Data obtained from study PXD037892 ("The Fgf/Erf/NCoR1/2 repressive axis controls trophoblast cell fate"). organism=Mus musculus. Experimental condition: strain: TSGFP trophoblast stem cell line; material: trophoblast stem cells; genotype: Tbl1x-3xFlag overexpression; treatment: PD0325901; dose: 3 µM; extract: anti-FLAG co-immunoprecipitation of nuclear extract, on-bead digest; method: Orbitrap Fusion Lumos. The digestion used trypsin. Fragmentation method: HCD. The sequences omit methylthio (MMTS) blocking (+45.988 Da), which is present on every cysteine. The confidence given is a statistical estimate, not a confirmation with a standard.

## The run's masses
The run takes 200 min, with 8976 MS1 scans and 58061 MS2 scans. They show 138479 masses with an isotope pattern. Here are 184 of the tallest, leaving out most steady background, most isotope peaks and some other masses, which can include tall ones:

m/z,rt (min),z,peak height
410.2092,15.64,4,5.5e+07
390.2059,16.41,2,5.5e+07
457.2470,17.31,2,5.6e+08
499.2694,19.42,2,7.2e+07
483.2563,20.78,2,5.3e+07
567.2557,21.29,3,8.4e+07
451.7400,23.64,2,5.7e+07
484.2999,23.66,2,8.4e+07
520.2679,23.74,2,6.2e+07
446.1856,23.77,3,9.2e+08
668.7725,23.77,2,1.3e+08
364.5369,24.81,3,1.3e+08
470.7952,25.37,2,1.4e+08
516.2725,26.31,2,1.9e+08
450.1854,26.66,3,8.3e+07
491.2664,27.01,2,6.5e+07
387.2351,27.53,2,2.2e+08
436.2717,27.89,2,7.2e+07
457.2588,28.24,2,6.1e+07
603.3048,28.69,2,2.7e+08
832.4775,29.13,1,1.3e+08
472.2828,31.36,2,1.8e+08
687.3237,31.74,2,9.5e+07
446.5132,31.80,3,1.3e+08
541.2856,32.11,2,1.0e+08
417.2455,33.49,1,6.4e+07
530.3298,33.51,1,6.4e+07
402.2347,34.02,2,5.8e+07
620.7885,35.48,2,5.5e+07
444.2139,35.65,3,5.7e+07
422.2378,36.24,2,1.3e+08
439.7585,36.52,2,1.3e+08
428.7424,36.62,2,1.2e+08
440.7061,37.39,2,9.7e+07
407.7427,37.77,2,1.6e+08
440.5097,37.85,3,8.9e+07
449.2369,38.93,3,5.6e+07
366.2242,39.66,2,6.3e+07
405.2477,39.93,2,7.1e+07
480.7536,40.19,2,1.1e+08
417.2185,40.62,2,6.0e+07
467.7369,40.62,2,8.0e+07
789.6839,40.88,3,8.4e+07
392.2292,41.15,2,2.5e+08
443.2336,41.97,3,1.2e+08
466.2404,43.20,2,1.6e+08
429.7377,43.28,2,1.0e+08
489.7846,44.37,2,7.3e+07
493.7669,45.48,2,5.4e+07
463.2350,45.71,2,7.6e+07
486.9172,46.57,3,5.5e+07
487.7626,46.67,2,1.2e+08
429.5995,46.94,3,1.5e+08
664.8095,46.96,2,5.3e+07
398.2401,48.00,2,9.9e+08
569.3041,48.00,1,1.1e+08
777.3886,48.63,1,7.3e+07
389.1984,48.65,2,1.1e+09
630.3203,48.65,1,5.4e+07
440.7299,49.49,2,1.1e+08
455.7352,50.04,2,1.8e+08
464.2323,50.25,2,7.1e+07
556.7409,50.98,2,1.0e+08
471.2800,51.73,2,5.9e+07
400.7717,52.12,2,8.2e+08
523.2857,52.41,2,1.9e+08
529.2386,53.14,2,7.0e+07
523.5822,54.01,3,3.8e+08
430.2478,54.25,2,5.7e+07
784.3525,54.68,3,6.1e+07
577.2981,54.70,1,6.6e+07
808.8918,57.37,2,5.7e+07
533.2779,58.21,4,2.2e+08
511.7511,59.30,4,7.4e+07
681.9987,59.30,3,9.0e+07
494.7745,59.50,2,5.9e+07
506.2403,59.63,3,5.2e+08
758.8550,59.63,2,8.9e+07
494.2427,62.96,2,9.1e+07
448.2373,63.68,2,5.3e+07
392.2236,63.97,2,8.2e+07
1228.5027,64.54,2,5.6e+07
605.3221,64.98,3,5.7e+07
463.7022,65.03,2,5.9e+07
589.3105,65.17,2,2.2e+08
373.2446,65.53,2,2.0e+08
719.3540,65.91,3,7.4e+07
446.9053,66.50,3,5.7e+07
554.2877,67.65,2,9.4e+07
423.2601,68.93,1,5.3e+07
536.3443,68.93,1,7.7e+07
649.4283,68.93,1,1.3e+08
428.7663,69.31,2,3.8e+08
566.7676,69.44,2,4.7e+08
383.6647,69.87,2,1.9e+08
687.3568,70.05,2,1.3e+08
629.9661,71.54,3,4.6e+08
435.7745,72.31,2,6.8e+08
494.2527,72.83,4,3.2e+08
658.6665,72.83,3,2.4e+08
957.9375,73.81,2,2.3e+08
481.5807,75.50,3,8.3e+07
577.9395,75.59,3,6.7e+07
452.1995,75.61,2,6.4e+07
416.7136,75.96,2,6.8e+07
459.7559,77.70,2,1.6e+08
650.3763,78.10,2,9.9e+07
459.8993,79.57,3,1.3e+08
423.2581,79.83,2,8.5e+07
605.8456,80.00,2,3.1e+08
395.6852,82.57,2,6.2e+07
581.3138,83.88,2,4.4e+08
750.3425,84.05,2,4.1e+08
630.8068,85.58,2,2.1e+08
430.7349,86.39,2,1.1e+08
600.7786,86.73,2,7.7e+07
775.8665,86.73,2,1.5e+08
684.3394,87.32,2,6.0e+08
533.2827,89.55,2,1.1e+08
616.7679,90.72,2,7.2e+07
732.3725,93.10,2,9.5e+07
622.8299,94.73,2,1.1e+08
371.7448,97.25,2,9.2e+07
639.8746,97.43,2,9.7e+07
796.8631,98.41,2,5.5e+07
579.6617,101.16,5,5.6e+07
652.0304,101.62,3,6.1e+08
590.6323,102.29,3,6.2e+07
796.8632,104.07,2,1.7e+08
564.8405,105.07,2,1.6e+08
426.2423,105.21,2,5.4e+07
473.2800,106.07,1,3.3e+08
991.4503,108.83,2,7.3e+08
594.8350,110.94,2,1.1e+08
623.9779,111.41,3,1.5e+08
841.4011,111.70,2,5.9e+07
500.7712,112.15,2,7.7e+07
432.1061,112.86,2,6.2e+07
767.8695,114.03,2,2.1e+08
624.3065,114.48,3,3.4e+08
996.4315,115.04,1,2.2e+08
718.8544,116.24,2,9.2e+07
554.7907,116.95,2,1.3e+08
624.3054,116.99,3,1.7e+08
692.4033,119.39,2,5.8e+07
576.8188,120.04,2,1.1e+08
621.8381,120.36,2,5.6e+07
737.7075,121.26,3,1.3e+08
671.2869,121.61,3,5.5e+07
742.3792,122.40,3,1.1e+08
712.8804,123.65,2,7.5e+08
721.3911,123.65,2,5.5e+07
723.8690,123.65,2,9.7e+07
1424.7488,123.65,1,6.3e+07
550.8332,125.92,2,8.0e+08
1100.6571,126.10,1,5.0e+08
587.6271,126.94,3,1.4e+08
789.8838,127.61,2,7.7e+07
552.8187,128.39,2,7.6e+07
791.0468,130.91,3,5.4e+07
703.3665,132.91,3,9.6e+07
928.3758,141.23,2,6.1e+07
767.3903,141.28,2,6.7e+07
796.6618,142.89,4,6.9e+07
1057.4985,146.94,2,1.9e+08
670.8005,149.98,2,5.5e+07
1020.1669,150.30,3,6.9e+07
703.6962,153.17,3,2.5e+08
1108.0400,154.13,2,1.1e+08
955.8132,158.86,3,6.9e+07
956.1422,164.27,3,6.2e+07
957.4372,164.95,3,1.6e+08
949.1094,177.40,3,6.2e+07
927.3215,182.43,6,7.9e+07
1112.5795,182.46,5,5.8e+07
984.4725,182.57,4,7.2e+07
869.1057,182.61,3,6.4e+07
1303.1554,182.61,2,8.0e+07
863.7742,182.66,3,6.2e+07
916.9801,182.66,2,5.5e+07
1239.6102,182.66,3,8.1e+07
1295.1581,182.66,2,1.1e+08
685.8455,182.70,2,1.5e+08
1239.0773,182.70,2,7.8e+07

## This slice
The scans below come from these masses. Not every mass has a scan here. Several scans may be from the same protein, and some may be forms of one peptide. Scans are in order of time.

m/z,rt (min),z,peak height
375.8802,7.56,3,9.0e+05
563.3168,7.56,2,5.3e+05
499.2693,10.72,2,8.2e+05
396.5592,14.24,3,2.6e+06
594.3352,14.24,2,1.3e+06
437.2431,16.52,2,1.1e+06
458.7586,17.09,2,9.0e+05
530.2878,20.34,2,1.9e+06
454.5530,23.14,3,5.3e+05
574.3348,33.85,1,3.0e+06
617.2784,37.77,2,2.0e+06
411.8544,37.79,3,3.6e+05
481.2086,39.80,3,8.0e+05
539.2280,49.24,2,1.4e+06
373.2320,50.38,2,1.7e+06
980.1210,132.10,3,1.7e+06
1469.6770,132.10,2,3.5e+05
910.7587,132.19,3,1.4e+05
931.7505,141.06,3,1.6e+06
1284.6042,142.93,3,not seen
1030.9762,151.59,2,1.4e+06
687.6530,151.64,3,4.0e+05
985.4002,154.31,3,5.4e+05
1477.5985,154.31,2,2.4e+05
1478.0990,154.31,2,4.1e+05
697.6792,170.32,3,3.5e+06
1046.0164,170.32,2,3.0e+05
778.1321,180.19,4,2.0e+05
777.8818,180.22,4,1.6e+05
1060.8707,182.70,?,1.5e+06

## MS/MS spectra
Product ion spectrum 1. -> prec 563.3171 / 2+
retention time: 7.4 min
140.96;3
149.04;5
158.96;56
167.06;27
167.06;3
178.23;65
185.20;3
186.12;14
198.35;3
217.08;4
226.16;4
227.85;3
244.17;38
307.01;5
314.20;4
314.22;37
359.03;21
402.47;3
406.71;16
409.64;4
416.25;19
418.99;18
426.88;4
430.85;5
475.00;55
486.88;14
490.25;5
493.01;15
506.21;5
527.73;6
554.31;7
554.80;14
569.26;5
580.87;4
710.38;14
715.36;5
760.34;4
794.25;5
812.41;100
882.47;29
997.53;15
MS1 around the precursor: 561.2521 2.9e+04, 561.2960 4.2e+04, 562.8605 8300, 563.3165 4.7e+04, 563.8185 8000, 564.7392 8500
Proposed peptide: KGKPPSDTAPK
Match confidence: 99%
From: DNA topoisomerase 2-beta (Top2b, Q64511)
Peaks accounted for: b2+ at 186.12, int DT at 217.08, y2-H2O+ at 226.16, y2+ at 244.17, b3+ at 314.22, y8++ at 406.71, y4+ at 416.25, precursor-H2O++ at 554.31, precursor-NH3++ at 554.80, int PPSDTA at 569.26, b7+ at 710.38, y7+ at 715.36, y8+ at 812.41, b9+ at 882.47, y10+ at 997.53

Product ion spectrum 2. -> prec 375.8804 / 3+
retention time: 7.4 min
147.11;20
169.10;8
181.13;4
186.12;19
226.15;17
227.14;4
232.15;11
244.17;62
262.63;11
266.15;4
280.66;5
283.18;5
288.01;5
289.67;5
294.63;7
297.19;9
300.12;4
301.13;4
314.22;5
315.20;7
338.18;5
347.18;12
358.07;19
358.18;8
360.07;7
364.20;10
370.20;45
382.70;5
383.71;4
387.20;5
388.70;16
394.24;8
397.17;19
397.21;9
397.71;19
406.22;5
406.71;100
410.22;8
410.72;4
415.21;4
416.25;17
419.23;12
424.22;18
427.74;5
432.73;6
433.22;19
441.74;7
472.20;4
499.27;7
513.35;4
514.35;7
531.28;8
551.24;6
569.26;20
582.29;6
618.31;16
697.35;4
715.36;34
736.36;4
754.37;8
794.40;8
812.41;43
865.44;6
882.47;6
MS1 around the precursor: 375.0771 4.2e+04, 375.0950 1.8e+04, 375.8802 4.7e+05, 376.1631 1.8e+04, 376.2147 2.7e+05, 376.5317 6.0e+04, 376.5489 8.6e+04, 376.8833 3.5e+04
Same neutral mass as scan 1, at another charge and at about the same time. The peaks in common include scan 1's b2+, b3+, b9+, y2+, y4+, y7+, y8+ and y8++.
Proposed peptide: KGKPPSDTAPK
Match confidence: 99%
From: DNA topoisomerase 2-beta (Top2b, Q64511)
Peaks accounted for: y1+ at 147.11, b2-NH3+ at 169.10, b2+ at 186.12, y2-H2O+ at 226.15, y2-NH3+ at 227.14, y2+ at 244.17, int GKP at 283.18, b6-NH3++ at 289.67, b3-NH3+ at 297.19, int PSD at 300.12, b3+ at 314.22, y3+ at 315.20, b7-NH3++ at 347.18, y7++ at 358.18, precursor-NH3+++ at 370.20, b4-NH3+ at 394.24, int PPSD at 397.17, b8-H2O++ at 397.21, b8-NH3++ at 397.71, b8++ at 406.22, y8++ at 406.71, y4+ at 416.25, b9-H2O++ at 432.73, b9-NH3++ at 433.22, b9++ at 441.74, int PSDTA at 472.20, y10++ at 499.27, y5+ at 531.28, int PPSDTA at 569.26, y6+ at 618.31, y7-H2O+ at 697.35, y7+ at 715.36, b8-NH3+ at 794.40, y8+ at 812.41, b9-NH3+ at 865.44, b9+ at 882.47

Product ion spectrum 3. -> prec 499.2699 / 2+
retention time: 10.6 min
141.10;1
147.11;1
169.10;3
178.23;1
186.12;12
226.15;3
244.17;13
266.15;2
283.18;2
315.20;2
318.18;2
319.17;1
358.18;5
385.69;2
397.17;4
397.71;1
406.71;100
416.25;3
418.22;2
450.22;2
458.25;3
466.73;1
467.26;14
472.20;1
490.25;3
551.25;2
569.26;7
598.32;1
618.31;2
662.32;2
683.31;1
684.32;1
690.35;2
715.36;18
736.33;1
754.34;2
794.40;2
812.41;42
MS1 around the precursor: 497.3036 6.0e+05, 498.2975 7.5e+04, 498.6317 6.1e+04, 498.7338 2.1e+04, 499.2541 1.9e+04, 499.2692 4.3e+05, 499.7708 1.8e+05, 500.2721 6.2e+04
Against scan 2, the neutral mass is about 128.09 Da lighter. The peaks in common include scan 2's y2+, y3+, y4+, y6+, y7+, y7++, y8+ and y8++. Moved by the same mass: that scan's b3+ to 186.12 (b2+ here).
Proposed peptide: GKPPSDTAPK
Match confidence: 99%
From: DNA topoisomerase 2-beta (Top2b, Q64511)
Peaks accounted for: y1+ at 147.11, b2-NH3+ at 169.10, b2+ at 186.12, y2-H2O+ at 226.15, y2+ at 244.17, b3-NH3+ at 266.15, b3+ at 283.18, y3+ at 315.20, y7++ at 358.18, int PPSD at 397.17, y8-H2O++ at 397.71, y8++ at 406.71, y4+ at 416.25, b5+ at 467.26, int PSDTA at 472.20, int PPSDTA at 569.26, y6+ at 618.31, y7+ at 715.36, y8-H2O+ at 794.40, y8+ at 812.41

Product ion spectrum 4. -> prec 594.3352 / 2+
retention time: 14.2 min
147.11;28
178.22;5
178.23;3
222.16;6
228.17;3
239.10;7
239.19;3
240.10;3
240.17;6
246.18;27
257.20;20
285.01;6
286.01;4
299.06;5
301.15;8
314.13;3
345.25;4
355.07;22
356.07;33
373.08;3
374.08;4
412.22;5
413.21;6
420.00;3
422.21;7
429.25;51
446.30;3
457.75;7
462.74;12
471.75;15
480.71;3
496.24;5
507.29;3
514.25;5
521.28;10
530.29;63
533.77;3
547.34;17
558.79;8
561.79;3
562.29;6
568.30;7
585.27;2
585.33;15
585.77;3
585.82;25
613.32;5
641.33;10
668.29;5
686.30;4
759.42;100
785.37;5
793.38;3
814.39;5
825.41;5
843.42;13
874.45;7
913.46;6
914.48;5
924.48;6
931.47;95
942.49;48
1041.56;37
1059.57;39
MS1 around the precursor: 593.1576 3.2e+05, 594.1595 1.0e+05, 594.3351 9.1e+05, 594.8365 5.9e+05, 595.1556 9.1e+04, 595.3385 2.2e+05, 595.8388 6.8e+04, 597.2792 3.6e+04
Proposed peptide: KKGDPDTTVVK
Match confidence: 99%
From: DNA topoisomerase 2-beta (Top2b, Q64511)
Peaks accounted for: y1+ at 147.11, y2-H2O+ at 228.17, b2-H2O+ at 239.19, b2-NH3+ at 240.17, y2+ at 246.18, b2+ at 257.20, int KGD at 301.15, int PDT at 314.13, y3+ at 345.25, b4-NH3+ at 412.22, b8-H2O++ at 413.21, b8++ at 422.21, b4+ at 429.25, y4+ at 446.30, b9-H2O++ at 462.74, b9++ at 471.75, int PDTTV at 514.25, b10++ at 521.28, y10++ at 530.29, y5+ at 547.34, precursor-H2O++ at 585.33, precursor-NH3++ at 585.82, int PDTTVV at 613.32, b6+ at 641.33, y7+ at 759.42, b8-H2O+ at 825.41, b8+ at 843.42, y8+ at 874.45, y9-H2O+ at 913.46, b9-H2O+ at 924.48, y9+ at 931.47, b9+ at 942.49, b10+ at 1041.56, y10+ at 1059.57

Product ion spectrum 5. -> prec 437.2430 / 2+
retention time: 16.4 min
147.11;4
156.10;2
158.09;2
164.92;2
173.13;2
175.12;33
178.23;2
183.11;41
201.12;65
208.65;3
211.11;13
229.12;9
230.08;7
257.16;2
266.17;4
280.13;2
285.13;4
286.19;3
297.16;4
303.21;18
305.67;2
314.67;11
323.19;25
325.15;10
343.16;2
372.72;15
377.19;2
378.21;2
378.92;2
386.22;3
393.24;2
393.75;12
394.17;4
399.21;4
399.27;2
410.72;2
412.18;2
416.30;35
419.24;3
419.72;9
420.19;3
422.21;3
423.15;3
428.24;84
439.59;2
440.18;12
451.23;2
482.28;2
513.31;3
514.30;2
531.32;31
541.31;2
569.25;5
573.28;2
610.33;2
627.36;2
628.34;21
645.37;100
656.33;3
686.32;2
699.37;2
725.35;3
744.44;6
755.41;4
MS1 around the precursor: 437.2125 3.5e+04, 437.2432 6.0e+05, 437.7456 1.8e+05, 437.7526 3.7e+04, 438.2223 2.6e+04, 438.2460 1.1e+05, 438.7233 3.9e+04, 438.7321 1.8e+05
Proposed peptide: EVNDLKR
Match confidence: 99%
From: DNA topoisomerase 2-beta (Top2b, Q64511)
Peaks accounted for: y1-NH3+ at 158.09, y1+ at 175.12, a2+ at 201.12, b2-H2O+ at 211.11, b2+ at 229.12, int ND at 230.08, y4-H2O++ at 257.16, y4++ at 266.17, y2-NH3+ at 286.19, y2+ at 303.21, y5-NH3++ at 314.67, y5++ at 323.19, b3-H2O+ at 325.15, b3+ at 343.16, y6++ at 372.72, y3-NH3+ at 399.27, y3+ at 416.30, precursor-H2O++ at 428.24, b4-H2O+ at 440.18, y4-H2O+ at 513.31, y4-NH3+ at 514.30, y4+ at 531.32, y5-H2O+ at 627.36, y5-NH3+ at 628.34, y5+ at 645.37, b6+ at 699.37, y6+ at 744.44

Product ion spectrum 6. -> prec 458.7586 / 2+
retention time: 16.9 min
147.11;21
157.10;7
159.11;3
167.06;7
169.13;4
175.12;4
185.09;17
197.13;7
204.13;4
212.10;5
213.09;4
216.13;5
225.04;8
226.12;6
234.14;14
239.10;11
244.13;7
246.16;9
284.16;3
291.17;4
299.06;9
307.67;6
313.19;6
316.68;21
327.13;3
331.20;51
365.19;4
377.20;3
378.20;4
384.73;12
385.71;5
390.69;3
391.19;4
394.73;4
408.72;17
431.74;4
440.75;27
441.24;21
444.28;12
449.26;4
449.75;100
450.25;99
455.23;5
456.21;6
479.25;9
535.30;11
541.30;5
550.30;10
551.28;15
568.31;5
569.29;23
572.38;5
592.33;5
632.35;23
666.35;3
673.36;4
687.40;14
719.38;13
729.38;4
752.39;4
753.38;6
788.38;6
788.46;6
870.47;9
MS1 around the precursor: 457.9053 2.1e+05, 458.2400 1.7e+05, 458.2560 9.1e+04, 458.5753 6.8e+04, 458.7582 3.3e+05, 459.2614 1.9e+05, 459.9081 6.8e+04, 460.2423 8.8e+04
Proposed peptide: QTDKLPSK
Match confidence: 99%
From: DNA topoisomerase 2-beta (Top2b, Q64511)
Peaks accounted for: y1+ at 147.11, int PS-CO at 157.10, int PS at 185.09, b2-H2O+ at 212.10, b2-NH3+ at 213.09, y2-H2O+ at 216.13, y2+ at 234.14, int DK at 244.13, y3-H2O+ at 313.19, b3-H2O+ at 327.13, y3+ at 331.20, b7++ at 385.71, y7++ at 394.73, y4+ at 444.28, precursor-H2O++ at 449.75, precursor-NH3++ at 450.25, b4-H2O+ at 455.23, b4-NH3+ at 456.21, b5-H2O+ at 568.31, b5-NH3+ at 569.29, y5+ at 572.38, b6-NH3+ at 666.35, y6+ at 687.40, b7-H2O+ at 752.39, b7-NH3+ at 753.38
Apparently also in the isolation window: HKHETFITSSGK, charge 3, m/z 457.91; its peaks: y2+ at 204.13, y3+ at 291.17, y4+ at 378.20, y5+ at 479.25, y6+ at 592.33

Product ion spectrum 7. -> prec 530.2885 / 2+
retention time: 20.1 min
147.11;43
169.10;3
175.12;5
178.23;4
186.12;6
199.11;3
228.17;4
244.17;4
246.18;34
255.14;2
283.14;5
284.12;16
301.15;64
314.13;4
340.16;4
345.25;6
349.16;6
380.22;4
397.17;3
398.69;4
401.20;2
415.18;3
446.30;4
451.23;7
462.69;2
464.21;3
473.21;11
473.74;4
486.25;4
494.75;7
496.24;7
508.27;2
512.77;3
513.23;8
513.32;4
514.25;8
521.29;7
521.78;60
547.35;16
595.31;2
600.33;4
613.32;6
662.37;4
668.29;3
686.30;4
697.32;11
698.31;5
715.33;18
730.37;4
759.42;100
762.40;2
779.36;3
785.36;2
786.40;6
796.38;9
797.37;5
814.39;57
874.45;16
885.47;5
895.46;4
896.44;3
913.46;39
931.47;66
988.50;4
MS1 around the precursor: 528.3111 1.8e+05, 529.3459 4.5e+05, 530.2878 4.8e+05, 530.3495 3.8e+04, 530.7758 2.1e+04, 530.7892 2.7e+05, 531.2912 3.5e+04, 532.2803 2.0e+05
Relative to scan 4, the neutral mass is about 128.09 Da lighter. The peaks in common include scan 4's y1+, y2+, y3+, y4+, y5+, y7+, y8+ and y9+. Shifted by that mass: scan 4's b4+ to 301.15 (b3+ here), b6+ to 513.23 (b5+ here), b8+ to 715.33 (b7+ here), b9+ to 814.39 (b8+ here), b10+ to 913.46 (b9+ here).
Proposed peptide: KGDPDTTVVK
Match confidence: 99%
From: DNA topoisomerase 2-beta (Top2b, Q64511)
Peaks accounted for: y1+ at 147.11, b2-NH3+ at 169.10, b2+ at 186.12, y2-H2O+ at 228.17, y2+ at 246.18, b3-H2O+ at 283.14, b3-NH3+ at 284.12, b3+ at 301.15, int PDT at 314.13, y3+ at 345.25, b7-H2O++ at 349.16, y7++ at 380.22, b8-H2O++ at 398.69, int PDTT at 415.18, y4+ at 446.30, b5+ at 513.23, int PDTTV at 514.25, precursor-H2O++ at 521.29, precursor-NH3++ at 521.78, y5+ at 547.35, int PDTTVV at 613.32, y6+ at 662.37, b7-H2O+ at 697.32, b7+ at 715.33, y7+ at 759.42, a8+ at 786.40, b8-H2O+ at 796.38, b8-NH3+ at 797.37, b8+ at 814.39, y8+ at 874.45, a9+ at 885.47, b9-H2O+ at 895.46, b9-NH3+ at 896.44, b9+ at 913.46, y9+ at 931.47

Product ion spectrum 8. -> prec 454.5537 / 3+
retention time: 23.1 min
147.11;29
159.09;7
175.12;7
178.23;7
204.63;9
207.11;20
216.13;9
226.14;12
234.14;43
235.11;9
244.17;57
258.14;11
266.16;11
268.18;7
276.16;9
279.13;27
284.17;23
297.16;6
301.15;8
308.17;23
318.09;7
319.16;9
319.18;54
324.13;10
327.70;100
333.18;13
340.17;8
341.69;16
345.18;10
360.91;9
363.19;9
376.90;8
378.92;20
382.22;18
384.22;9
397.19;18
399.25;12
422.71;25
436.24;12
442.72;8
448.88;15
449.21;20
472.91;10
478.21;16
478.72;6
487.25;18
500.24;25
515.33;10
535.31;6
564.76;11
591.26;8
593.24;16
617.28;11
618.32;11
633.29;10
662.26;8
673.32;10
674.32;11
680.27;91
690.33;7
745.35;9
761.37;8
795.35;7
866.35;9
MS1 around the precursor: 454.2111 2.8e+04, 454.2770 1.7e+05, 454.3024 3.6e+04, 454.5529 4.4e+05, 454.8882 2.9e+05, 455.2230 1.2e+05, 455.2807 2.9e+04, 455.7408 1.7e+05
Proposed peptide: KRNPWSDDESK
Match confidence: 99%
From: DNA topoisomerase 2-beta (Top2b, Q64511)
Peaks accounted for: y1+ at 147.11, immonium W at 159.09, y2-H2O+ at 216.13, y2+ at 234.14, b2-NH3+ at 268.18, int SDD at 318.09, b5-NH3++ at 333.18, b5++ at 341.69, y3-H2O+ at 345.18, y3+ at 363.19, b3-NH3+ at 382.22, b3+ at 399.25, b7++ at 442.72, precursor-NH3+++ at 448.88, precursor-NH3+++ 13C at 449.21, y4+ at 478.21, b8++ at 500.24, b9++ at 564.76, y5+ at 593.24, y10++ at 617.28, y6-H2O+ at 662.26, y6+ at 680.27, y7+ at 866.35

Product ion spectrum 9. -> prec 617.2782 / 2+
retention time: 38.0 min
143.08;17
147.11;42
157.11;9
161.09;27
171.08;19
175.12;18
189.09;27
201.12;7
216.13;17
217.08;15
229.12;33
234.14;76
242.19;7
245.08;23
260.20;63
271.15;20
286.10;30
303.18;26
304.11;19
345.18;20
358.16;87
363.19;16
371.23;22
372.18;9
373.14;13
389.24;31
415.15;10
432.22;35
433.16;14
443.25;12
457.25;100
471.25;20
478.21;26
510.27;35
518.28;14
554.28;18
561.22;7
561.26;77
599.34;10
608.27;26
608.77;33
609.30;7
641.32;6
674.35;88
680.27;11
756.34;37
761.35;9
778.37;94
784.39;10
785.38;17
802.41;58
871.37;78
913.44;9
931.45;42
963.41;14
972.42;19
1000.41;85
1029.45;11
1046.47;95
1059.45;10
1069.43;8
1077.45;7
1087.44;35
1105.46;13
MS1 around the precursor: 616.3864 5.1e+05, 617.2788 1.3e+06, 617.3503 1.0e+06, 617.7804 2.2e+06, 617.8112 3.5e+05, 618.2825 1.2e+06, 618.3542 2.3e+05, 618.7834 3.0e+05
Relative to scan 8, this peptide measures about 128.10 Da lighter. The peaks in common include that scan's y1+, y2+, y3+, y4+ and y6+. Shifted by that mass: scan 8's b3+ to 271.15 (b2+ here).
Proposed peptide: RNPWSDDESK
Match confidence: 99%
From: DNA topoisomerase 2-beta (Top2b, Q64511)
Peaks accounted for: y1+ at 147.11, y2-H2O+ at 216.13, y2+ at 234.14, b2+ at 271.15, y3-H2O+ at 345.18, y3+ at 363.19, y4+ at 478.21, b4+ at 554.28, precursor-H2O++ at 608.27, precursor-NH3++ at 608.77, b5+ at 641.32, y6+ at 680.27, b6+ at 756.34, b7+ at 871.37, y8+ at 963.41, a8+ at 972.42, b8+ at 1000.41, y9-H2O+ at 1059.45, b9-H2O+ at 1069.43, y9+ at 1077.45, b9+ at 1087.44
Apparently also in the isolation window: STDEQLEEQR, charge 2, m/z 617.78; its peaks: y1+ at 175.12, b2+ at 189.09, y2+ at 303.18, b3+ at 304.11, y3+ at 432.22, b4+ at 433.16, b5+ at 561.22, y4+ at 561.26, y5+ at 674.35, y6+ at 802.41, y7+ at 931.45, y8+ at 1046.47

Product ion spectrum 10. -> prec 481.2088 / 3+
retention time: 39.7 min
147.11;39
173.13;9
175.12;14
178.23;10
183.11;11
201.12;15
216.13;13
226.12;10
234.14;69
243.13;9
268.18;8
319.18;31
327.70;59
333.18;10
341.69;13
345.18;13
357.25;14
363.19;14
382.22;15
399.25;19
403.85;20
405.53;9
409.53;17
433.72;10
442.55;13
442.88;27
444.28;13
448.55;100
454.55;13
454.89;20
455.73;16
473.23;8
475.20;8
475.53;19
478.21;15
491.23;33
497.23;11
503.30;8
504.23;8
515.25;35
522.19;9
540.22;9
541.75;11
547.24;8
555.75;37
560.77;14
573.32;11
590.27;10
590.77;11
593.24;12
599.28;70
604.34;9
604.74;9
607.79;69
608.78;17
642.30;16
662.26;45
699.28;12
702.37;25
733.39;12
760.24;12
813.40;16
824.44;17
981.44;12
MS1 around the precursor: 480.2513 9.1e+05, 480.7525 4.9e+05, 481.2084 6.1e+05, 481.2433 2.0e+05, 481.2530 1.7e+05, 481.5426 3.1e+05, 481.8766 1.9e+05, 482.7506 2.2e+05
Relative to scan 8, the neutral mass is about 79.97 Da heavier. Recurring here: scan 8's b3+, b5++, y1+, y2+, y3+, y4+ and y5+. Moved by the same mass, divided by the ion's charge: that scan's b8++ to 540.22, b9++ to 604.74, y6+ to 760.24.
Proposed peptide: KRNPWS[Phospho]DDESK
Match confidence: 99%
From: DNA topoisomerase 2-beta (Top2b, Q64511)
Peaks accounted for: y1+ at 147.11, y2-H2O+ at 216.13, y2+ at 234.14, b2-NH3+ at 268.18, b5-NH3++ at 333.18, b5++ at 341.69, y3-H2O+ at 345.18, y3+ at 363.19, b3-NH3+ at 382.22, b3+ at 399.25, b7-H3PO4++ at 433.72, precursor-H3PO4+++ at 448.55, precursor-H2O+++ at 475.20, precursor-NH3+++ at 475.53, y4+ at 478.21, b8-H3PO4++ at 491.23, y8++ at 522.19, b8++ at 540.22, b9-H3PO4++ at 555.75, y5+ at 593.24, b9++ at 604.74, y6-H3PO4+ at 662.26, y6+ at 760.24

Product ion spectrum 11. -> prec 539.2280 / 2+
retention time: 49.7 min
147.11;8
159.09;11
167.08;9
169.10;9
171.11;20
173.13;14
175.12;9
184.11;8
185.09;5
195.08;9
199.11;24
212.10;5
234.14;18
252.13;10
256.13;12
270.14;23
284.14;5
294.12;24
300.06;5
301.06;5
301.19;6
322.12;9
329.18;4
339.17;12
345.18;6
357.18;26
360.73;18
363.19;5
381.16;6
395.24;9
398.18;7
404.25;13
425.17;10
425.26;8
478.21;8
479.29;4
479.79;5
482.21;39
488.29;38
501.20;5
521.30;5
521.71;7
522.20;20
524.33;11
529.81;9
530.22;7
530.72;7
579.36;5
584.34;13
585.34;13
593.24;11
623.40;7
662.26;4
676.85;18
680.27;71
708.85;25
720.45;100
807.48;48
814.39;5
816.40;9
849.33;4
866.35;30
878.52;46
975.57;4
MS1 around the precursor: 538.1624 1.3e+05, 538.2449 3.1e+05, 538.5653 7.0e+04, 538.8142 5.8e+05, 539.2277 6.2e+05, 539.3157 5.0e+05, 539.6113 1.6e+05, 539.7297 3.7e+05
Against scan 9, this peptide measures about 156.10 Da lighter. Shared peaks include that scan's y1+, y2+, y3+, y4+ and y6+. Moved by the same mass: scan 9's b4+ to 398.18 (b3+ here).
Proposed peptide: NPWSDDESK
Match confidence: 99%
From: DNA topoisomerase 2-beta (Top2b, Q64511)
Peaks accounted for: y1+ at 147.11, immonium W at 159.09, a2+ at 184.11, b2-NH3+ at 195.08, b2+ at 212.10, y2+ at 234.14, y3-H2O+ at 345.18, y3+ at 363.19, b3-NH3+ at 381.16, b3+ at 398.18, y7-NH3++ at 425.17, y4+ at 478.21, y8++ at 482.21, precursor-H2O++ at 530.22, precursor-NH3++ at 530.72, y5+ at 593.24, y6-H2O+ at 662.26, y6+ at 680.27, y7-NH3+ at 849.33, y7+ at 866.35
Apparently also in the isolation window: TPASPVVHIR, charge 2, m/z 538.81; its peaks: y1+ at 175.12, b2+ at 199.11, b3+ at 270.14, b4+ at 357.18, y3+ at 425.26, y4+ at 524.33, y5+ at 623.40, y6+ at 720.45, y7+ at 807.48, y8+ at 878.52, y9+ at 975.57

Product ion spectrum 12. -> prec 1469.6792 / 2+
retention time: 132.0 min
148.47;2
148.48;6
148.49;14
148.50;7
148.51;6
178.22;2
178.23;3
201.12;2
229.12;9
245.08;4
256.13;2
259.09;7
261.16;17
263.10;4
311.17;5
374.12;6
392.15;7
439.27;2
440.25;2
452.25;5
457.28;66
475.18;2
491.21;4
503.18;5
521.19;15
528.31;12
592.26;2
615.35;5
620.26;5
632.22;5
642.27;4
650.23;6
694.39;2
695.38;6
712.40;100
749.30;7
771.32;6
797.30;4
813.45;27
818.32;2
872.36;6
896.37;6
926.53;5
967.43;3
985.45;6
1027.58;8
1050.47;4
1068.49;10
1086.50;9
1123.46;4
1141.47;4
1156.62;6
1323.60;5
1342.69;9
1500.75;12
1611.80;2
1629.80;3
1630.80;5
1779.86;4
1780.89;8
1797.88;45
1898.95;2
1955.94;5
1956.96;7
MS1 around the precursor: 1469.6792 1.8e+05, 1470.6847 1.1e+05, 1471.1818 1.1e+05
Proposed peptide: VEFDEEFSGTPAEGTGEETLTPSAPVNK
Match confidence: 99%
From: DNA topoisomerase 2-beta (Top2b, Q64511)
Peaks accounted for: a2+ at 201.12, b2+ at 229.12, int DE at 245.08, int GTP at 256.13, int EE at 259.09, y2+ at 261.16, int FD at 263.10, int PVN at 311.17, int DEE at 374.12, int EFD at 392.15, y4-H2O+ at 439.27, y4-NH3+ at 440.25, int PSAPV at 452.25, y4+ at 457.28, b4+ at 491.21, int EFDE at 521.19, y5+ at 528.31, a5+ at 592.26, y6+ at 615.35, b5+ at 620.26, y7-H2O+ at 694.39, y7-NH3+ at 695.38, y7+ at 712.40, b6+ at 749.30, y8+ at 813.45, b7+ at 896.37, y9+ at 926.53, y10+ at 1027.58, b10-H2O+ at 1123.46, b10+ at 1141.47, y11+ at 1156.62, y13+ at 1342.69, y15+ at 1500.75, y16-H2O+ at 1611.80, y16+ at 1629.80, y16+ 13C at 1630.80, y18-H2O+ at 1779.86, y18+ at 1797.88, y19+ at 1898.95, y20+ at 1955.94, y20+ 13C at 1956.96

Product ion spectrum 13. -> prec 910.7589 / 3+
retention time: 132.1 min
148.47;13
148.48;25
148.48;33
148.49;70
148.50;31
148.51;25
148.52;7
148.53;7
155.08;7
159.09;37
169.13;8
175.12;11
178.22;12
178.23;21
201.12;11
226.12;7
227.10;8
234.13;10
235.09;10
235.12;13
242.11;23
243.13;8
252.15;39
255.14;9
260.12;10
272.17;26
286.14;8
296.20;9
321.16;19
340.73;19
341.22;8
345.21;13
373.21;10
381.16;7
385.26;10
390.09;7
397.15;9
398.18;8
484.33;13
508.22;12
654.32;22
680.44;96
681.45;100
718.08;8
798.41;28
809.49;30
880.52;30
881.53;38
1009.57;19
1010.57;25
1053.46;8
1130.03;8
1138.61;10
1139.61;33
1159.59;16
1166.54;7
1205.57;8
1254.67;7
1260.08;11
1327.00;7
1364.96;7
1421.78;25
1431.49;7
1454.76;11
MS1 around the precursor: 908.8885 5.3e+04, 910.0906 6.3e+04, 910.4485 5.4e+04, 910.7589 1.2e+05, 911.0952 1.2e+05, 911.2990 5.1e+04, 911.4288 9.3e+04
Proposed peptide: NPWSDDESKSESDLEEAEPVVIPR picked at isotope +2
Match confidence: 90%
From: DNA topoisomerase 2-beta (Top2b, Q64511)
Peaks accounted for: immonium W at 159.09, y1+ at 175.12, y2-NH3+ at 255.14, y2+ at 272.17, int PVV at 296.20, y6++ at 340.73, b3-NH3+ at 381.16, y3+ at 385.26, b3+ at 398.18, y4+ at 484.33, y6+ at 680.44, y6+ 13C at 681.45, y7+ at 809.49, y8+ at 880.52, y8+ 13C at 881.53, y9+ at 1009.57, y9+ 13C at 1010.57, y10+ at 1138.61, y10+ 13C at 1139.61

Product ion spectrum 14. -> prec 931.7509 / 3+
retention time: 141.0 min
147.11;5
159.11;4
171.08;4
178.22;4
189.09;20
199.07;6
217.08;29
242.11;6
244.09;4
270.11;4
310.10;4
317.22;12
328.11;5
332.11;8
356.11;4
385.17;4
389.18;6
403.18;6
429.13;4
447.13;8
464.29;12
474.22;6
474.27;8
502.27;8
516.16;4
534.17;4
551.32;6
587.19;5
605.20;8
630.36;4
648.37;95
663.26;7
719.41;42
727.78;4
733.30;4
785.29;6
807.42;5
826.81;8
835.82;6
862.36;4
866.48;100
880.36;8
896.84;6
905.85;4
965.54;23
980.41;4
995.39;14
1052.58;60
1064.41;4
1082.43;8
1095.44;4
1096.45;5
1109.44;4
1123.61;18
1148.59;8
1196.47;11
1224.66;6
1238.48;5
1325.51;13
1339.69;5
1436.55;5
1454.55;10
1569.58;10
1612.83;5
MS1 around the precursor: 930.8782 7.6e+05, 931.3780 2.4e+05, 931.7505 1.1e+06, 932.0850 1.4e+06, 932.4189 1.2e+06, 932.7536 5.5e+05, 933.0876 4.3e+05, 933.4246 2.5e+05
Proposed peptide: SEDDSAKFDSNEEDTASVFAPSFGLK
Match confidence: 99%
From: DNA topoisomerase 2-beta (Top2b, Q64511)
Peaks accounted for: y1+ at 147.11, y3++ at 159.11, a2+ at 189.09, b2-H2O+ at 199.07, b2+ at 217.08, int NE at 244.09, y3+ at 317.22, b3+ at 332.11, int PSFG at 389.18, b4-H2O+ at 429.13, b4+ at 447.13, y4+ at 464.29, y9-H2O++ at 474.27, int PSFGL at 502.27, b5-H2O+ at 516.16, b5+ at 534.17, y5+ at 551.32, b6-H2O+ at 587.19, b6+ at 605.20, y6-H2O+ at 630.36, y6+ at 648.37, b12++ at 663.26, y7+ at 719.41, b13++ at 727.78, b7+ at 733.30, b14++ at 785.29, b15-H2O++ at 826.81, b15++ at 835.82, b8-H2O+ at 862.36, y8+ at 866.48, b8+ at 880.36, b17-H2O++ at 905.85, y9+ at 965.54, b9+ at 995.39, y10+ at 1052.58, b10-H2O+ at 1064.41, b10+ at 1082.43, y11+ at 1123.61, b11+ at 1196.47, y12+ at 1224.66, b12+ at 1325.51, y13+ at 1339.69, b13-H2O+ at 1436.55, b13+ at 1454.55, b14+ at 1569.58

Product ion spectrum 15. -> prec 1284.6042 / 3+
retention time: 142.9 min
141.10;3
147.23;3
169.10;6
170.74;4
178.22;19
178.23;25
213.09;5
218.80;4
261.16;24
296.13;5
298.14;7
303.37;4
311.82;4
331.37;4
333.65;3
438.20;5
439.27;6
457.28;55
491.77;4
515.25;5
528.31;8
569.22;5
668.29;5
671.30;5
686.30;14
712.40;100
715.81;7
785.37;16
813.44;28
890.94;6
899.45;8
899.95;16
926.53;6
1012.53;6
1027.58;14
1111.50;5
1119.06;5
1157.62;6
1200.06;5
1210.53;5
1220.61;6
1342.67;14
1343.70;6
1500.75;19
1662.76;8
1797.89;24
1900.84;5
Proposed peptide: GDPDTTVVKVEFDEEFSGTPAEGTGEETLTPSAPVNK picked at isotope +1
Match confidence: 90%
From: DNA topoisomerase 2-beta (Top2b, Q64511)
Peaks accounted for: int PA-CO at 141.10, int PA at 169.10, int DP at 213.09, y2+ at 261.16, int PAE at 298.14, y4-H2O+ at 439.27, y4+ at 457.28, y5+ at 528.31, b6-H2O+ at 569.22, b7-H2O+ at 668.29, b7+ at 686.30, y7+ at 712.40, b8+ at 785.37, y8+ at 813.44, y18-NH3++ at 890.94, y18++ at 899.45, y18++ 13C at 899.95, y9+ at 926.53, b10+ at 1012.53, y10+ at 1027.58, y15+ at 1500.75, y18+ at 1797.89

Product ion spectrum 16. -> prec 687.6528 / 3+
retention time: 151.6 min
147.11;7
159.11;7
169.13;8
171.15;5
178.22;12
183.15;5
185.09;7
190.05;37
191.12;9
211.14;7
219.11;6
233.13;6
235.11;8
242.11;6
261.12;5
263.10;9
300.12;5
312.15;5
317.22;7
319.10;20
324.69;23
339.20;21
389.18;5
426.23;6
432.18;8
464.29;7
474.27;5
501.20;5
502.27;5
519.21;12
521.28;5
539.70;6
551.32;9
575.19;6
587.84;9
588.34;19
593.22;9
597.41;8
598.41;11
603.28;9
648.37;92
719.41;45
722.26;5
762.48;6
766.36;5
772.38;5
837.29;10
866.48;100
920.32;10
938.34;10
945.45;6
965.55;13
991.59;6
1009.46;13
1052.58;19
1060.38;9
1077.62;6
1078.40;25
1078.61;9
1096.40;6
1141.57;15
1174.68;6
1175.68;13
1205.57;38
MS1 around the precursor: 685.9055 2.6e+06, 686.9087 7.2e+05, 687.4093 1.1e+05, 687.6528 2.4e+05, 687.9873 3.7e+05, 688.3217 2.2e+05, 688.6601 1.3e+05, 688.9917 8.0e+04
Compared with scan 14, the neutral mass is about 732.29 Da lighter. The peaks in common include scan 14's y3++, y4+, y5+, y6+, y7+, y8+, y9+ and y10+. Shifted by that mass: scan 14's b9+ to 263.10 (b2+ here), b12+ to 593.22 (b5+ here), b13+ to 722.26 (b6+ here), b14+ to 837.29 (b7+ here).
Proposed peptide: FDSNEEDTASVFAPSFGLK
Match confidence: 99%
From: DNA topoisomerase 2-beta (Top2b, Q64511)
Peaks accounted for: y1+ at 147.11, y3++ at 159.11, int PS at 185.09, int FA-CO at 191.12, int FA at 219.11, a2+ at 235.11, b2+ at 263.10, y3+ at 317.22, y6++ at 324.69, int PSFG at 389.18, y4+ at 464.29, y9-H2O++ at 474.27, int PSFGL at 502.27, y5+ at 551.32, b5+ at 593.22, y6+ at 648.37, y7+ at 719.41, b6+ at 722.26, b7+ at 837.29, y8+ at 866.48, b8-H2O+ at 920.32, b8+ at 938.34, y9+ at 965.55, y10+ at 1052.58, b10-H2O+ at 1078.40, b10+ at 1096.40

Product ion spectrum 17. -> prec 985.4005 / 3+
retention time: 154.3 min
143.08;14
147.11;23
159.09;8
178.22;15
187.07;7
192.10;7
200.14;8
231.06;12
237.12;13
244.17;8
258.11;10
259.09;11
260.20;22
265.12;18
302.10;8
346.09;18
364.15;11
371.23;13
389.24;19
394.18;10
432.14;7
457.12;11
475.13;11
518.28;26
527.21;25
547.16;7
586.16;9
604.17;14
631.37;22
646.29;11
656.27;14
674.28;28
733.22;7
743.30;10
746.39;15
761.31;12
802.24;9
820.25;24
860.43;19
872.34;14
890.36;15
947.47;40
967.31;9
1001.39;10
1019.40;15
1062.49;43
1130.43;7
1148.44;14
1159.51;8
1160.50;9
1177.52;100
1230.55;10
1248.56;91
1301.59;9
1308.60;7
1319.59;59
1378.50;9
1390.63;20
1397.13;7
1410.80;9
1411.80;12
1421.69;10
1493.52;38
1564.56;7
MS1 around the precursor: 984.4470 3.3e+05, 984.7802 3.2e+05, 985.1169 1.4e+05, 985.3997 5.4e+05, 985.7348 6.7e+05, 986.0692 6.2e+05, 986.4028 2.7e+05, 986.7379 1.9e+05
Proposed peptide: YTFDFSEEEDDDAAAADDSNDLEELK
Match confidence: 99%
From: DNA topoisomerase 2-beta (Top2b, Q64511)
Peaks accounted for: int AA at 143.08, y1+ at 147.11, int DA at 187.07, int DD at 231.06, a2+ at 237.12, int DAA at 258.11, int EE at 259.09, y2+ at 260.20, b2+ at 265.12, int DDA at 302.10, int DDD at 346.09, int TFD at 364.15, y3-H2O+ at 371.23, y3+ at 389.24, b3-H2O+ at 394.18, int DDSN at 432.14, int EDDD at 475.13, y4+ at 518.28, b4+ at 527.21, y5+ at 631.37, a5+ at 646.29, b5-H2O+ at 656.27, b5+ at 674.28, b6-H2O+ at 743.30, y6+ at 746.39, b6+ at 761.31, y7+ at 860.43, b7-H2O+ at 872.34, b7+ at 890.36, y8+ at 947.47, b8-H2O+ at 1001.39, b8+ at 1019.40, y9+ at 1062.49, b9-H2O+ at 1130.43, b9+ at 1148.44, y10-H2O+ at 1159.51, y10-NH3+ at 1160.50, y10+ at 1177.52, y11-H2O+ at 1230.55, y11+ at 1248.56, y12-H2O+ at 1301.59, y12+ at 1319.59, b11+ at 1378.50, y13+ at 1390.63, b12+ at 1493.52, b13+ at 1564.56

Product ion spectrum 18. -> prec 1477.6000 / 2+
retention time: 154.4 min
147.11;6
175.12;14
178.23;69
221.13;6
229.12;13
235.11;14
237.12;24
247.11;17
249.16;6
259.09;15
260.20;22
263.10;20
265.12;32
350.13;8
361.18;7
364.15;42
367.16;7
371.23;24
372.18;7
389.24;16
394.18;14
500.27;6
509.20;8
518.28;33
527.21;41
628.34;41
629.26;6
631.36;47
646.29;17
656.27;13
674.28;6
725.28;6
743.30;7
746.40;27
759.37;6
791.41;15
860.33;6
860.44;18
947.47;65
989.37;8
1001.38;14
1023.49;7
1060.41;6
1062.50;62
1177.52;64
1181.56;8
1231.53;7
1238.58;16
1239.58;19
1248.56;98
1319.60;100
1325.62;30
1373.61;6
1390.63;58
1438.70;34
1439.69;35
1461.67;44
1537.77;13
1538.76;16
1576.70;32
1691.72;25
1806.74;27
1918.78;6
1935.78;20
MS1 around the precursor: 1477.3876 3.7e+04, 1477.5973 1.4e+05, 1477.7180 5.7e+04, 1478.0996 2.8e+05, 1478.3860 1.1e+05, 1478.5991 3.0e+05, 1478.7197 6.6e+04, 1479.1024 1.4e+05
Same neutral mass as scan 17, in a different charge state and at about the same time. Recurring here: that scan's y6+, y7+, y8+, y9+, y10+, y11+, y12+ and y13+.
Proposed peptide: YTFDFSEEEDDDAAAADDSNDLEELK
Match confidence: 99%
From: DNA topoisomerase 2-beta (Top2b, Q64511)
Peaks accounted for: y1+ at 147.11, int DL at 229.12, int FS at 235.11, a2+ at 237.12, b2-H2O+ at 247.11, int EE at 259.09, y2+ at 260.20, int FD at 263.10, b2+ at 265.12, int DFS at 350.13, int TFD at 364.15, y3-H2O+ at 371.23, int LEE at 372.18, y3+ at 389.24, b3-H2O+ at 394.18, y4-H2O+ at 500.27, b4-H2O+ at 509.20, y4+ at 518.28, b4+ at 527.21, y5+ at 631.36, a5+ at 646.29, b5-H2O+ at 656.27, b5+ at 674.28, b6-H2O+ at 743.30, y6+ at 746.40, y7+ at 860.44, y8+ at 947.47, b8-H2O+ at 1001.38, y9+ at 1062.50, y10+ at 1177.52, y11-NH3+ at 1231.53, y11+ at 1248.56, y12+ at 1319.60, y13-NH3+ at 1373.61, y13+ at 1390.63, y14+ at 1461.67, y15+ at 1576.70, y16+ at 1691.72, y17+ at 1806.74, y18-NH3+ at 1918.78, y18+ at 1935.78

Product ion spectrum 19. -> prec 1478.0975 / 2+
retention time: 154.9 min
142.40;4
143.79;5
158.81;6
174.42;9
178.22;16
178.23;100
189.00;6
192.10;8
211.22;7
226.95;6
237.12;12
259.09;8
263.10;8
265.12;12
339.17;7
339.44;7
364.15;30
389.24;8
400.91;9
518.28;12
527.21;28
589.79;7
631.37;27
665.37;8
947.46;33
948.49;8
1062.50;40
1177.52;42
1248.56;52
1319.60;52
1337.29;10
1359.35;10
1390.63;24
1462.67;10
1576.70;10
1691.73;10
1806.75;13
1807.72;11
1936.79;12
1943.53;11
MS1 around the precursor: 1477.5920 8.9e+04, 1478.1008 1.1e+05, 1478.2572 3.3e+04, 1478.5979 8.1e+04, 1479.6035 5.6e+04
Proposed peptide: YTFDFSEEEDDDAAAADDSNDLEELK picked at isotope +1
Match confidence: 99%
From: DNA topoisomerase 2-beta (Top2b, Q64511)
Peaks accounted for: a2+ at 237.12, int EE at 259.09, int FD at 263.10, b2+ at 265.12, int TFD at 364.15, y3+ at 389.24, y4+ at 518.28, b4+ at 527.21, y5+ at 631.37, y8+ at 947.46, y9+ at 1062.50, y10+ at 1177.52, y11+ at 1248.56, y12+ at 1319.60, y13+ at 1390.63, y15+ at 1576.70, y16+ at 1691.73, y17+ at 1806.75

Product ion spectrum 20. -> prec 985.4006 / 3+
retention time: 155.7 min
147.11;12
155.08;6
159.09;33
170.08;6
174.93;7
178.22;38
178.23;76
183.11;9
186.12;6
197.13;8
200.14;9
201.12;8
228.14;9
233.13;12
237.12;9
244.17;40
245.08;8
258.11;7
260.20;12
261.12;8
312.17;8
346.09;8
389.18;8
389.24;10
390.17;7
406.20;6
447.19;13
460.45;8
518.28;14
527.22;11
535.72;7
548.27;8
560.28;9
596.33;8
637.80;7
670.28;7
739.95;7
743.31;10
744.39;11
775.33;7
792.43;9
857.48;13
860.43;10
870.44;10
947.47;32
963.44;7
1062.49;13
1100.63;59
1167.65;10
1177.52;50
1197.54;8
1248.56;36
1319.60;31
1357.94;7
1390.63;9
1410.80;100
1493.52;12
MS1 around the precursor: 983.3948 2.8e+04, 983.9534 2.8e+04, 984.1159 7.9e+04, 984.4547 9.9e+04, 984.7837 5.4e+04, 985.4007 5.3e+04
The same precursor as scan 17. Shared peaks include scan 17's y4+, y7+, y8+, y9+, y10+, y11+, y12+ and y13+.
Proposed peptide: YTFDFSEEEDDDAAAADDSNDLEELK
Match confidence: 99%
From: DNA topoisomerase 2-beta (Top2b, Q64511)
Peaks accounted for: y1+ at 147.11, a2+ at 237.12, int DAA at 258.11, y2+ at 260.20, int DDD at 346.09, y3+ at 389.24, y4+ at 518.28, b4+ at 527.22, b6-H2O+ at 743.31, y7+ at 860.43, y8+ at 947.47, y9+ at 1062.49, y10+ at 1177.52, y11+ at 1248.56, y12+ at 1319.60, y13+ at 1390.63, b12+ at 1493.52

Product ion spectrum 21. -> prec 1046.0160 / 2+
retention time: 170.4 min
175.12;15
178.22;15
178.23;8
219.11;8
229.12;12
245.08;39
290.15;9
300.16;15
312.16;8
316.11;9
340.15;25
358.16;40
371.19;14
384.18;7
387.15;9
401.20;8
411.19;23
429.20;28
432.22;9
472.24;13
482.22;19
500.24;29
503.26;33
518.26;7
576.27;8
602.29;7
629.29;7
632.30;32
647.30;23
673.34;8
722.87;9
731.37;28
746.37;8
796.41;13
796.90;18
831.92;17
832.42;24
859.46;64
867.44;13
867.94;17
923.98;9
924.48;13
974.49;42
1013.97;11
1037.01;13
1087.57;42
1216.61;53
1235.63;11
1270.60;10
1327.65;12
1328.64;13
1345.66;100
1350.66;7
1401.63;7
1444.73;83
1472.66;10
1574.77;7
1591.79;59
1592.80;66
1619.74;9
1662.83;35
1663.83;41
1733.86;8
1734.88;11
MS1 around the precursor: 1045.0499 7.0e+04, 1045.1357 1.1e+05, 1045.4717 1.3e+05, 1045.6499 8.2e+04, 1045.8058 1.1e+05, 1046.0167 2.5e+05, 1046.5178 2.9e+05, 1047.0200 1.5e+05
Proposed peptide: EDLAAFVEELDKVEAQER
Match confidence: 99%
From: DNA topoisomerase 2-beta (Top2b, Q64511)
Peaks accounted for: y1+ at 175.12, int AF at 219.11, int DL at 229.12, b2+ at 245.08, int AAF at 290.15, int DLA at 300.16, b3-H2O+ at 340.15, b3+ at 358.16, int DLAA at 371.19, a4+ at 401.20, b4-H2O+ at 411.19, b4+ at 429.20, y3+ at 432.22, a5+ at 472.24, b5-H2O+ at 482.22, b5+ at 500.24, y4+ at 503.26, b6-H2O+ at 629.29, y5+ at 632.30, b6+ at 647.30, y11++ at 673.34, y12++ at 722.87, y6+ at 731.37, b7+ at 746.37, y13++ at 796.41, y13++ 13C at 796.90, y14++ at 831.92, y14++ 13C at 832.42, y7+ at 859.46, y15++ at 867.44, y15++ 13C at 867.94, y16++ at 923.98, y16++ 13C at 924.48, y8+ at 974.49, precursor-H2O++ at 1037.01, y9+ at 1087.57, y10+ at 1216.61, y11-H2O+ at 1327.65, y11-NH3+ at 1328.64, y11+ at 1345.66, y12+ at 1444.73, y13-NH3+ at 1574.77, y13+ at 1591.79, y13+ 13C at 1592.80, y14+ at 1662.83, y14+ 13C at 1663.83, y15+ at 1733.86

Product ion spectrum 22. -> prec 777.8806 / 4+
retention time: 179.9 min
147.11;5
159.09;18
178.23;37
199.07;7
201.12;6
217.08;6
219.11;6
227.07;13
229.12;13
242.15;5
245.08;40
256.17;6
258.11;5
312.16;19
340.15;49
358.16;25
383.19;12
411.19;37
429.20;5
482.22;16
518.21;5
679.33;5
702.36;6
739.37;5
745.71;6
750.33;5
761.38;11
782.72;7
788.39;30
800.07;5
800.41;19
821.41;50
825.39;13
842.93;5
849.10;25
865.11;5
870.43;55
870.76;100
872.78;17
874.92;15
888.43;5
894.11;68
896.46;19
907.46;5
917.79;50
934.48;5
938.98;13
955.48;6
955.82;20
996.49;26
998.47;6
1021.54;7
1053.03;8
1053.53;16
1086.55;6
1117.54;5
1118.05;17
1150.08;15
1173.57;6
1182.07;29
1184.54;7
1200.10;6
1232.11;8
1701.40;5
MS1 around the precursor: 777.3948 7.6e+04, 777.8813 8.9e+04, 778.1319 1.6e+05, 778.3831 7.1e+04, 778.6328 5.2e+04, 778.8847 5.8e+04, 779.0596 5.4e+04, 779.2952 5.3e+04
Against scan 21, this peptide measures about 1017.48 Da heavier. Recurring here: that scan's b2+, b3+ and b4+. Moved by the same mass, divided by the ion's charge: scan 21's y11++ to 1182.07 (y21++ here).
Proposed peptide: EDLAAFVEELDKVEAQEREDILAGM[Oxidation]SGK
Match confidence: 90%
From: DNA topoisomerase 2-beta (Top2b, Q64511)
Peaks accounted for: y1+ at 147.11, int DL-CO at 201.12, a2+ at 217.08, int AF at 219.11, b2-H2O+ at 227.07, int DL at 229.12, int LAG at 242.15, b2+ at 245.08, int LAA at 256.17, int QE at 258.11, b3-H2O+ at 340.15, b3+ at 358.16, b4-H2O+ at 411.19, b4+ at 429.20, b5-H2O+ at 482.22, y19+++ at 702.36, y21+++ at 788.39, y22+++ at 821.41, y15++ at 825.39, y23+++ at 870.43, y23+++ 13C at 870.76, y16++ at 874.92, y24+++ at 894.11, y9+ at 907.46, y25+++ at 917.79, y17++ at 938.98, y26+++ at 955.48, y18++ at 996.49, y19++ at 1053.03, y19++ 13C at 1053.53, b10+ at 1117.54, y21-CH4SO++ at 1150.08, y21-NH3++ at 1173.57, y21++ at 1182.07

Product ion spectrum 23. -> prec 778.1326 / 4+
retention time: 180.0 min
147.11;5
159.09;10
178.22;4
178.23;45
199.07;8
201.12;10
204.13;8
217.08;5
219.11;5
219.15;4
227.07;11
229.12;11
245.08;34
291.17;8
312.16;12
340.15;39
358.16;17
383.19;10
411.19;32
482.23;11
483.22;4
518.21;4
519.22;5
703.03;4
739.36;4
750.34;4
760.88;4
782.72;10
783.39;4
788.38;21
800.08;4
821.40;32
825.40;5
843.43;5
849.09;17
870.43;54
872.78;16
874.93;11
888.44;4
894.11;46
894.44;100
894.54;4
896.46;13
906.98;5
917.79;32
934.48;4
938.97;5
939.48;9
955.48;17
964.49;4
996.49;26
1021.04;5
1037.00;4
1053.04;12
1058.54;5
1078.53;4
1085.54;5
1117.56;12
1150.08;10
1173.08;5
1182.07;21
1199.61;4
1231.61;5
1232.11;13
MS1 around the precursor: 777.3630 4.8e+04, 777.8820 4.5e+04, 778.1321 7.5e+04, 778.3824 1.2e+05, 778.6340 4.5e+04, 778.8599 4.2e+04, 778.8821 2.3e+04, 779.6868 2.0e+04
Proposed peptide: EDLAAFVEELDKVEAQEREDILAGM[Oxidation]SGK picked at isotope +1
Match confidence: 99%
From: DNA topoisomerase 2-beta (Top2b, Q64511)
Peaks accounted for: y1+ at 147.11, int DL-CO at 201.12, y2+ at 204.13, a2+ at 217.08, int AF at 219.11, b2-H2O+ at 227.07, int DL at 229.12, b2+ at 245.08, y3+ at 291.17, b3-H2O+ at 340.15, b3+ at 358.16, b4-H2O+ at 411.19, b5-H2O+ at 482.23, y14++ at 760.88, y21+++ at 788.38, y22+++ at 821.40, y15++ at 825.40, y23+++ at 870.43, y16++ at 874.93, y24+++ at 894.11, b16++ at 894.44, y17-CH4SO++ at 906.98, y25+++ at 917.79, y17++ at 938.97, y17++ 13C at 939.48, y26+++ at 955.48, y18-CH4SO++ at 964.49, y18++ at 996.49, b18++ at 1037.00, y19++ at 1053.04, b10+ at 1117.56, y21-CH4SO++ at 1150.08, y21-H2O++ at 1173.08, y21++ at 1182.07, y22-CH4SO++ at 1199.61, y22++ at 1231.61, y22++ 13C at 1232.11

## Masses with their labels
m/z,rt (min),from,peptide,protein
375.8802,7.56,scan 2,KGKPPSDTAPK,Top2b
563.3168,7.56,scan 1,KGKPPSDTAPK,Top2b
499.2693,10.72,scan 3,GKPPSDTAPK,Top2b
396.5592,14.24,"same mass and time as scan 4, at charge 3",KKGDPDTTVVK,Top2b
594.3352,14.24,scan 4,KKGDPDTTVVK,Top2b
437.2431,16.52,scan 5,EVNDLKR,Top2b
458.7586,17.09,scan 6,QTDKLPSK,Top2b
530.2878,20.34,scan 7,KGDPDTTVVK,Top2b
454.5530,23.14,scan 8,KRNPWSDDESK,Top2b
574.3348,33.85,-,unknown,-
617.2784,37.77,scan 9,RNPWSDDESK,Top2b
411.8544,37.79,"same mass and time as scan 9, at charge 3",RNPWSDDESK,Top2b
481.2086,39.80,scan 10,KRNPWS[Phospho]DDESK,Top2b
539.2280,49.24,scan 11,NPWSDDESK,Top2b
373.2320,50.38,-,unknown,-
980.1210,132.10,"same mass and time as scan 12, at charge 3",VEFDEEFSGTPAEGTGEETLTPSAPVNK,Top2b
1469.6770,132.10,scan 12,VEFDEEFSGTPAEGTGEETLTPSAPVNK,Top2b
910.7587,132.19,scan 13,NPWSDDESKSESDLEEAEPVVIPR picked at isotope +2,Top2b
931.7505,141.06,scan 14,SEDDSAKFDSNEEDTASVFAPSFGLK,Top2b
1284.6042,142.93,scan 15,GDPDTTVVKVEFDEEFSGTPAEGTGEETLTPSAPVNK picked at isotope +1,Top2b
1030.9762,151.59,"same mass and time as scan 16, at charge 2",FDSNEEDTASVFAPSFGLK,Top2b
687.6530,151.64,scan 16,FDSNEEDTASVFAPSFGLK,Top2b
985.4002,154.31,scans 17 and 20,YTFDFSEEEDDDAAAADDSNDLEELK,Top2b
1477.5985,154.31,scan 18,YTFDFSEEEDDDAAAADDSNDLEELK,Top2b
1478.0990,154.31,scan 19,YTFDFSEEEDDDAAAADDSNDLEELK picked at isotope +1,Top2b
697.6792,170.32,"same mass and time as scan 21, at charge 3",EDLAAFVEELDKVEAQER,Top2b
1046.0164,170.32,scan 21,EDLAAFVEELDKVEAQER,Top2b
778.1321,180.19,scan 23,EDLAAFVEELDKVEAQEREDILAGM[Oxidation]SGK picked at isotope +1,Top2b
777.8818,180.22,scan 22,EDLAAFVEELDKVEAQEREDILAGM[Oxidation]SGK,Top2b
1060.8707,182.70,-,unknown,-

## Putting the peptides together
- Scans 1, 2, 3, 4, 5, 6, 7, 8, 9, 10, 11, 12, 13, 14, 15, 16, 17, 18, 19, 20, 21, 22 and 23: 17 peptides of DNA topoisomerase 2-beta (Top2b, Q64511). These scans cover residues 1160-1166, 1175-1202, 1249-1287, 1319-1344, 1358-1383, 1444-1477 and 1483-1493 of its 1612 residues.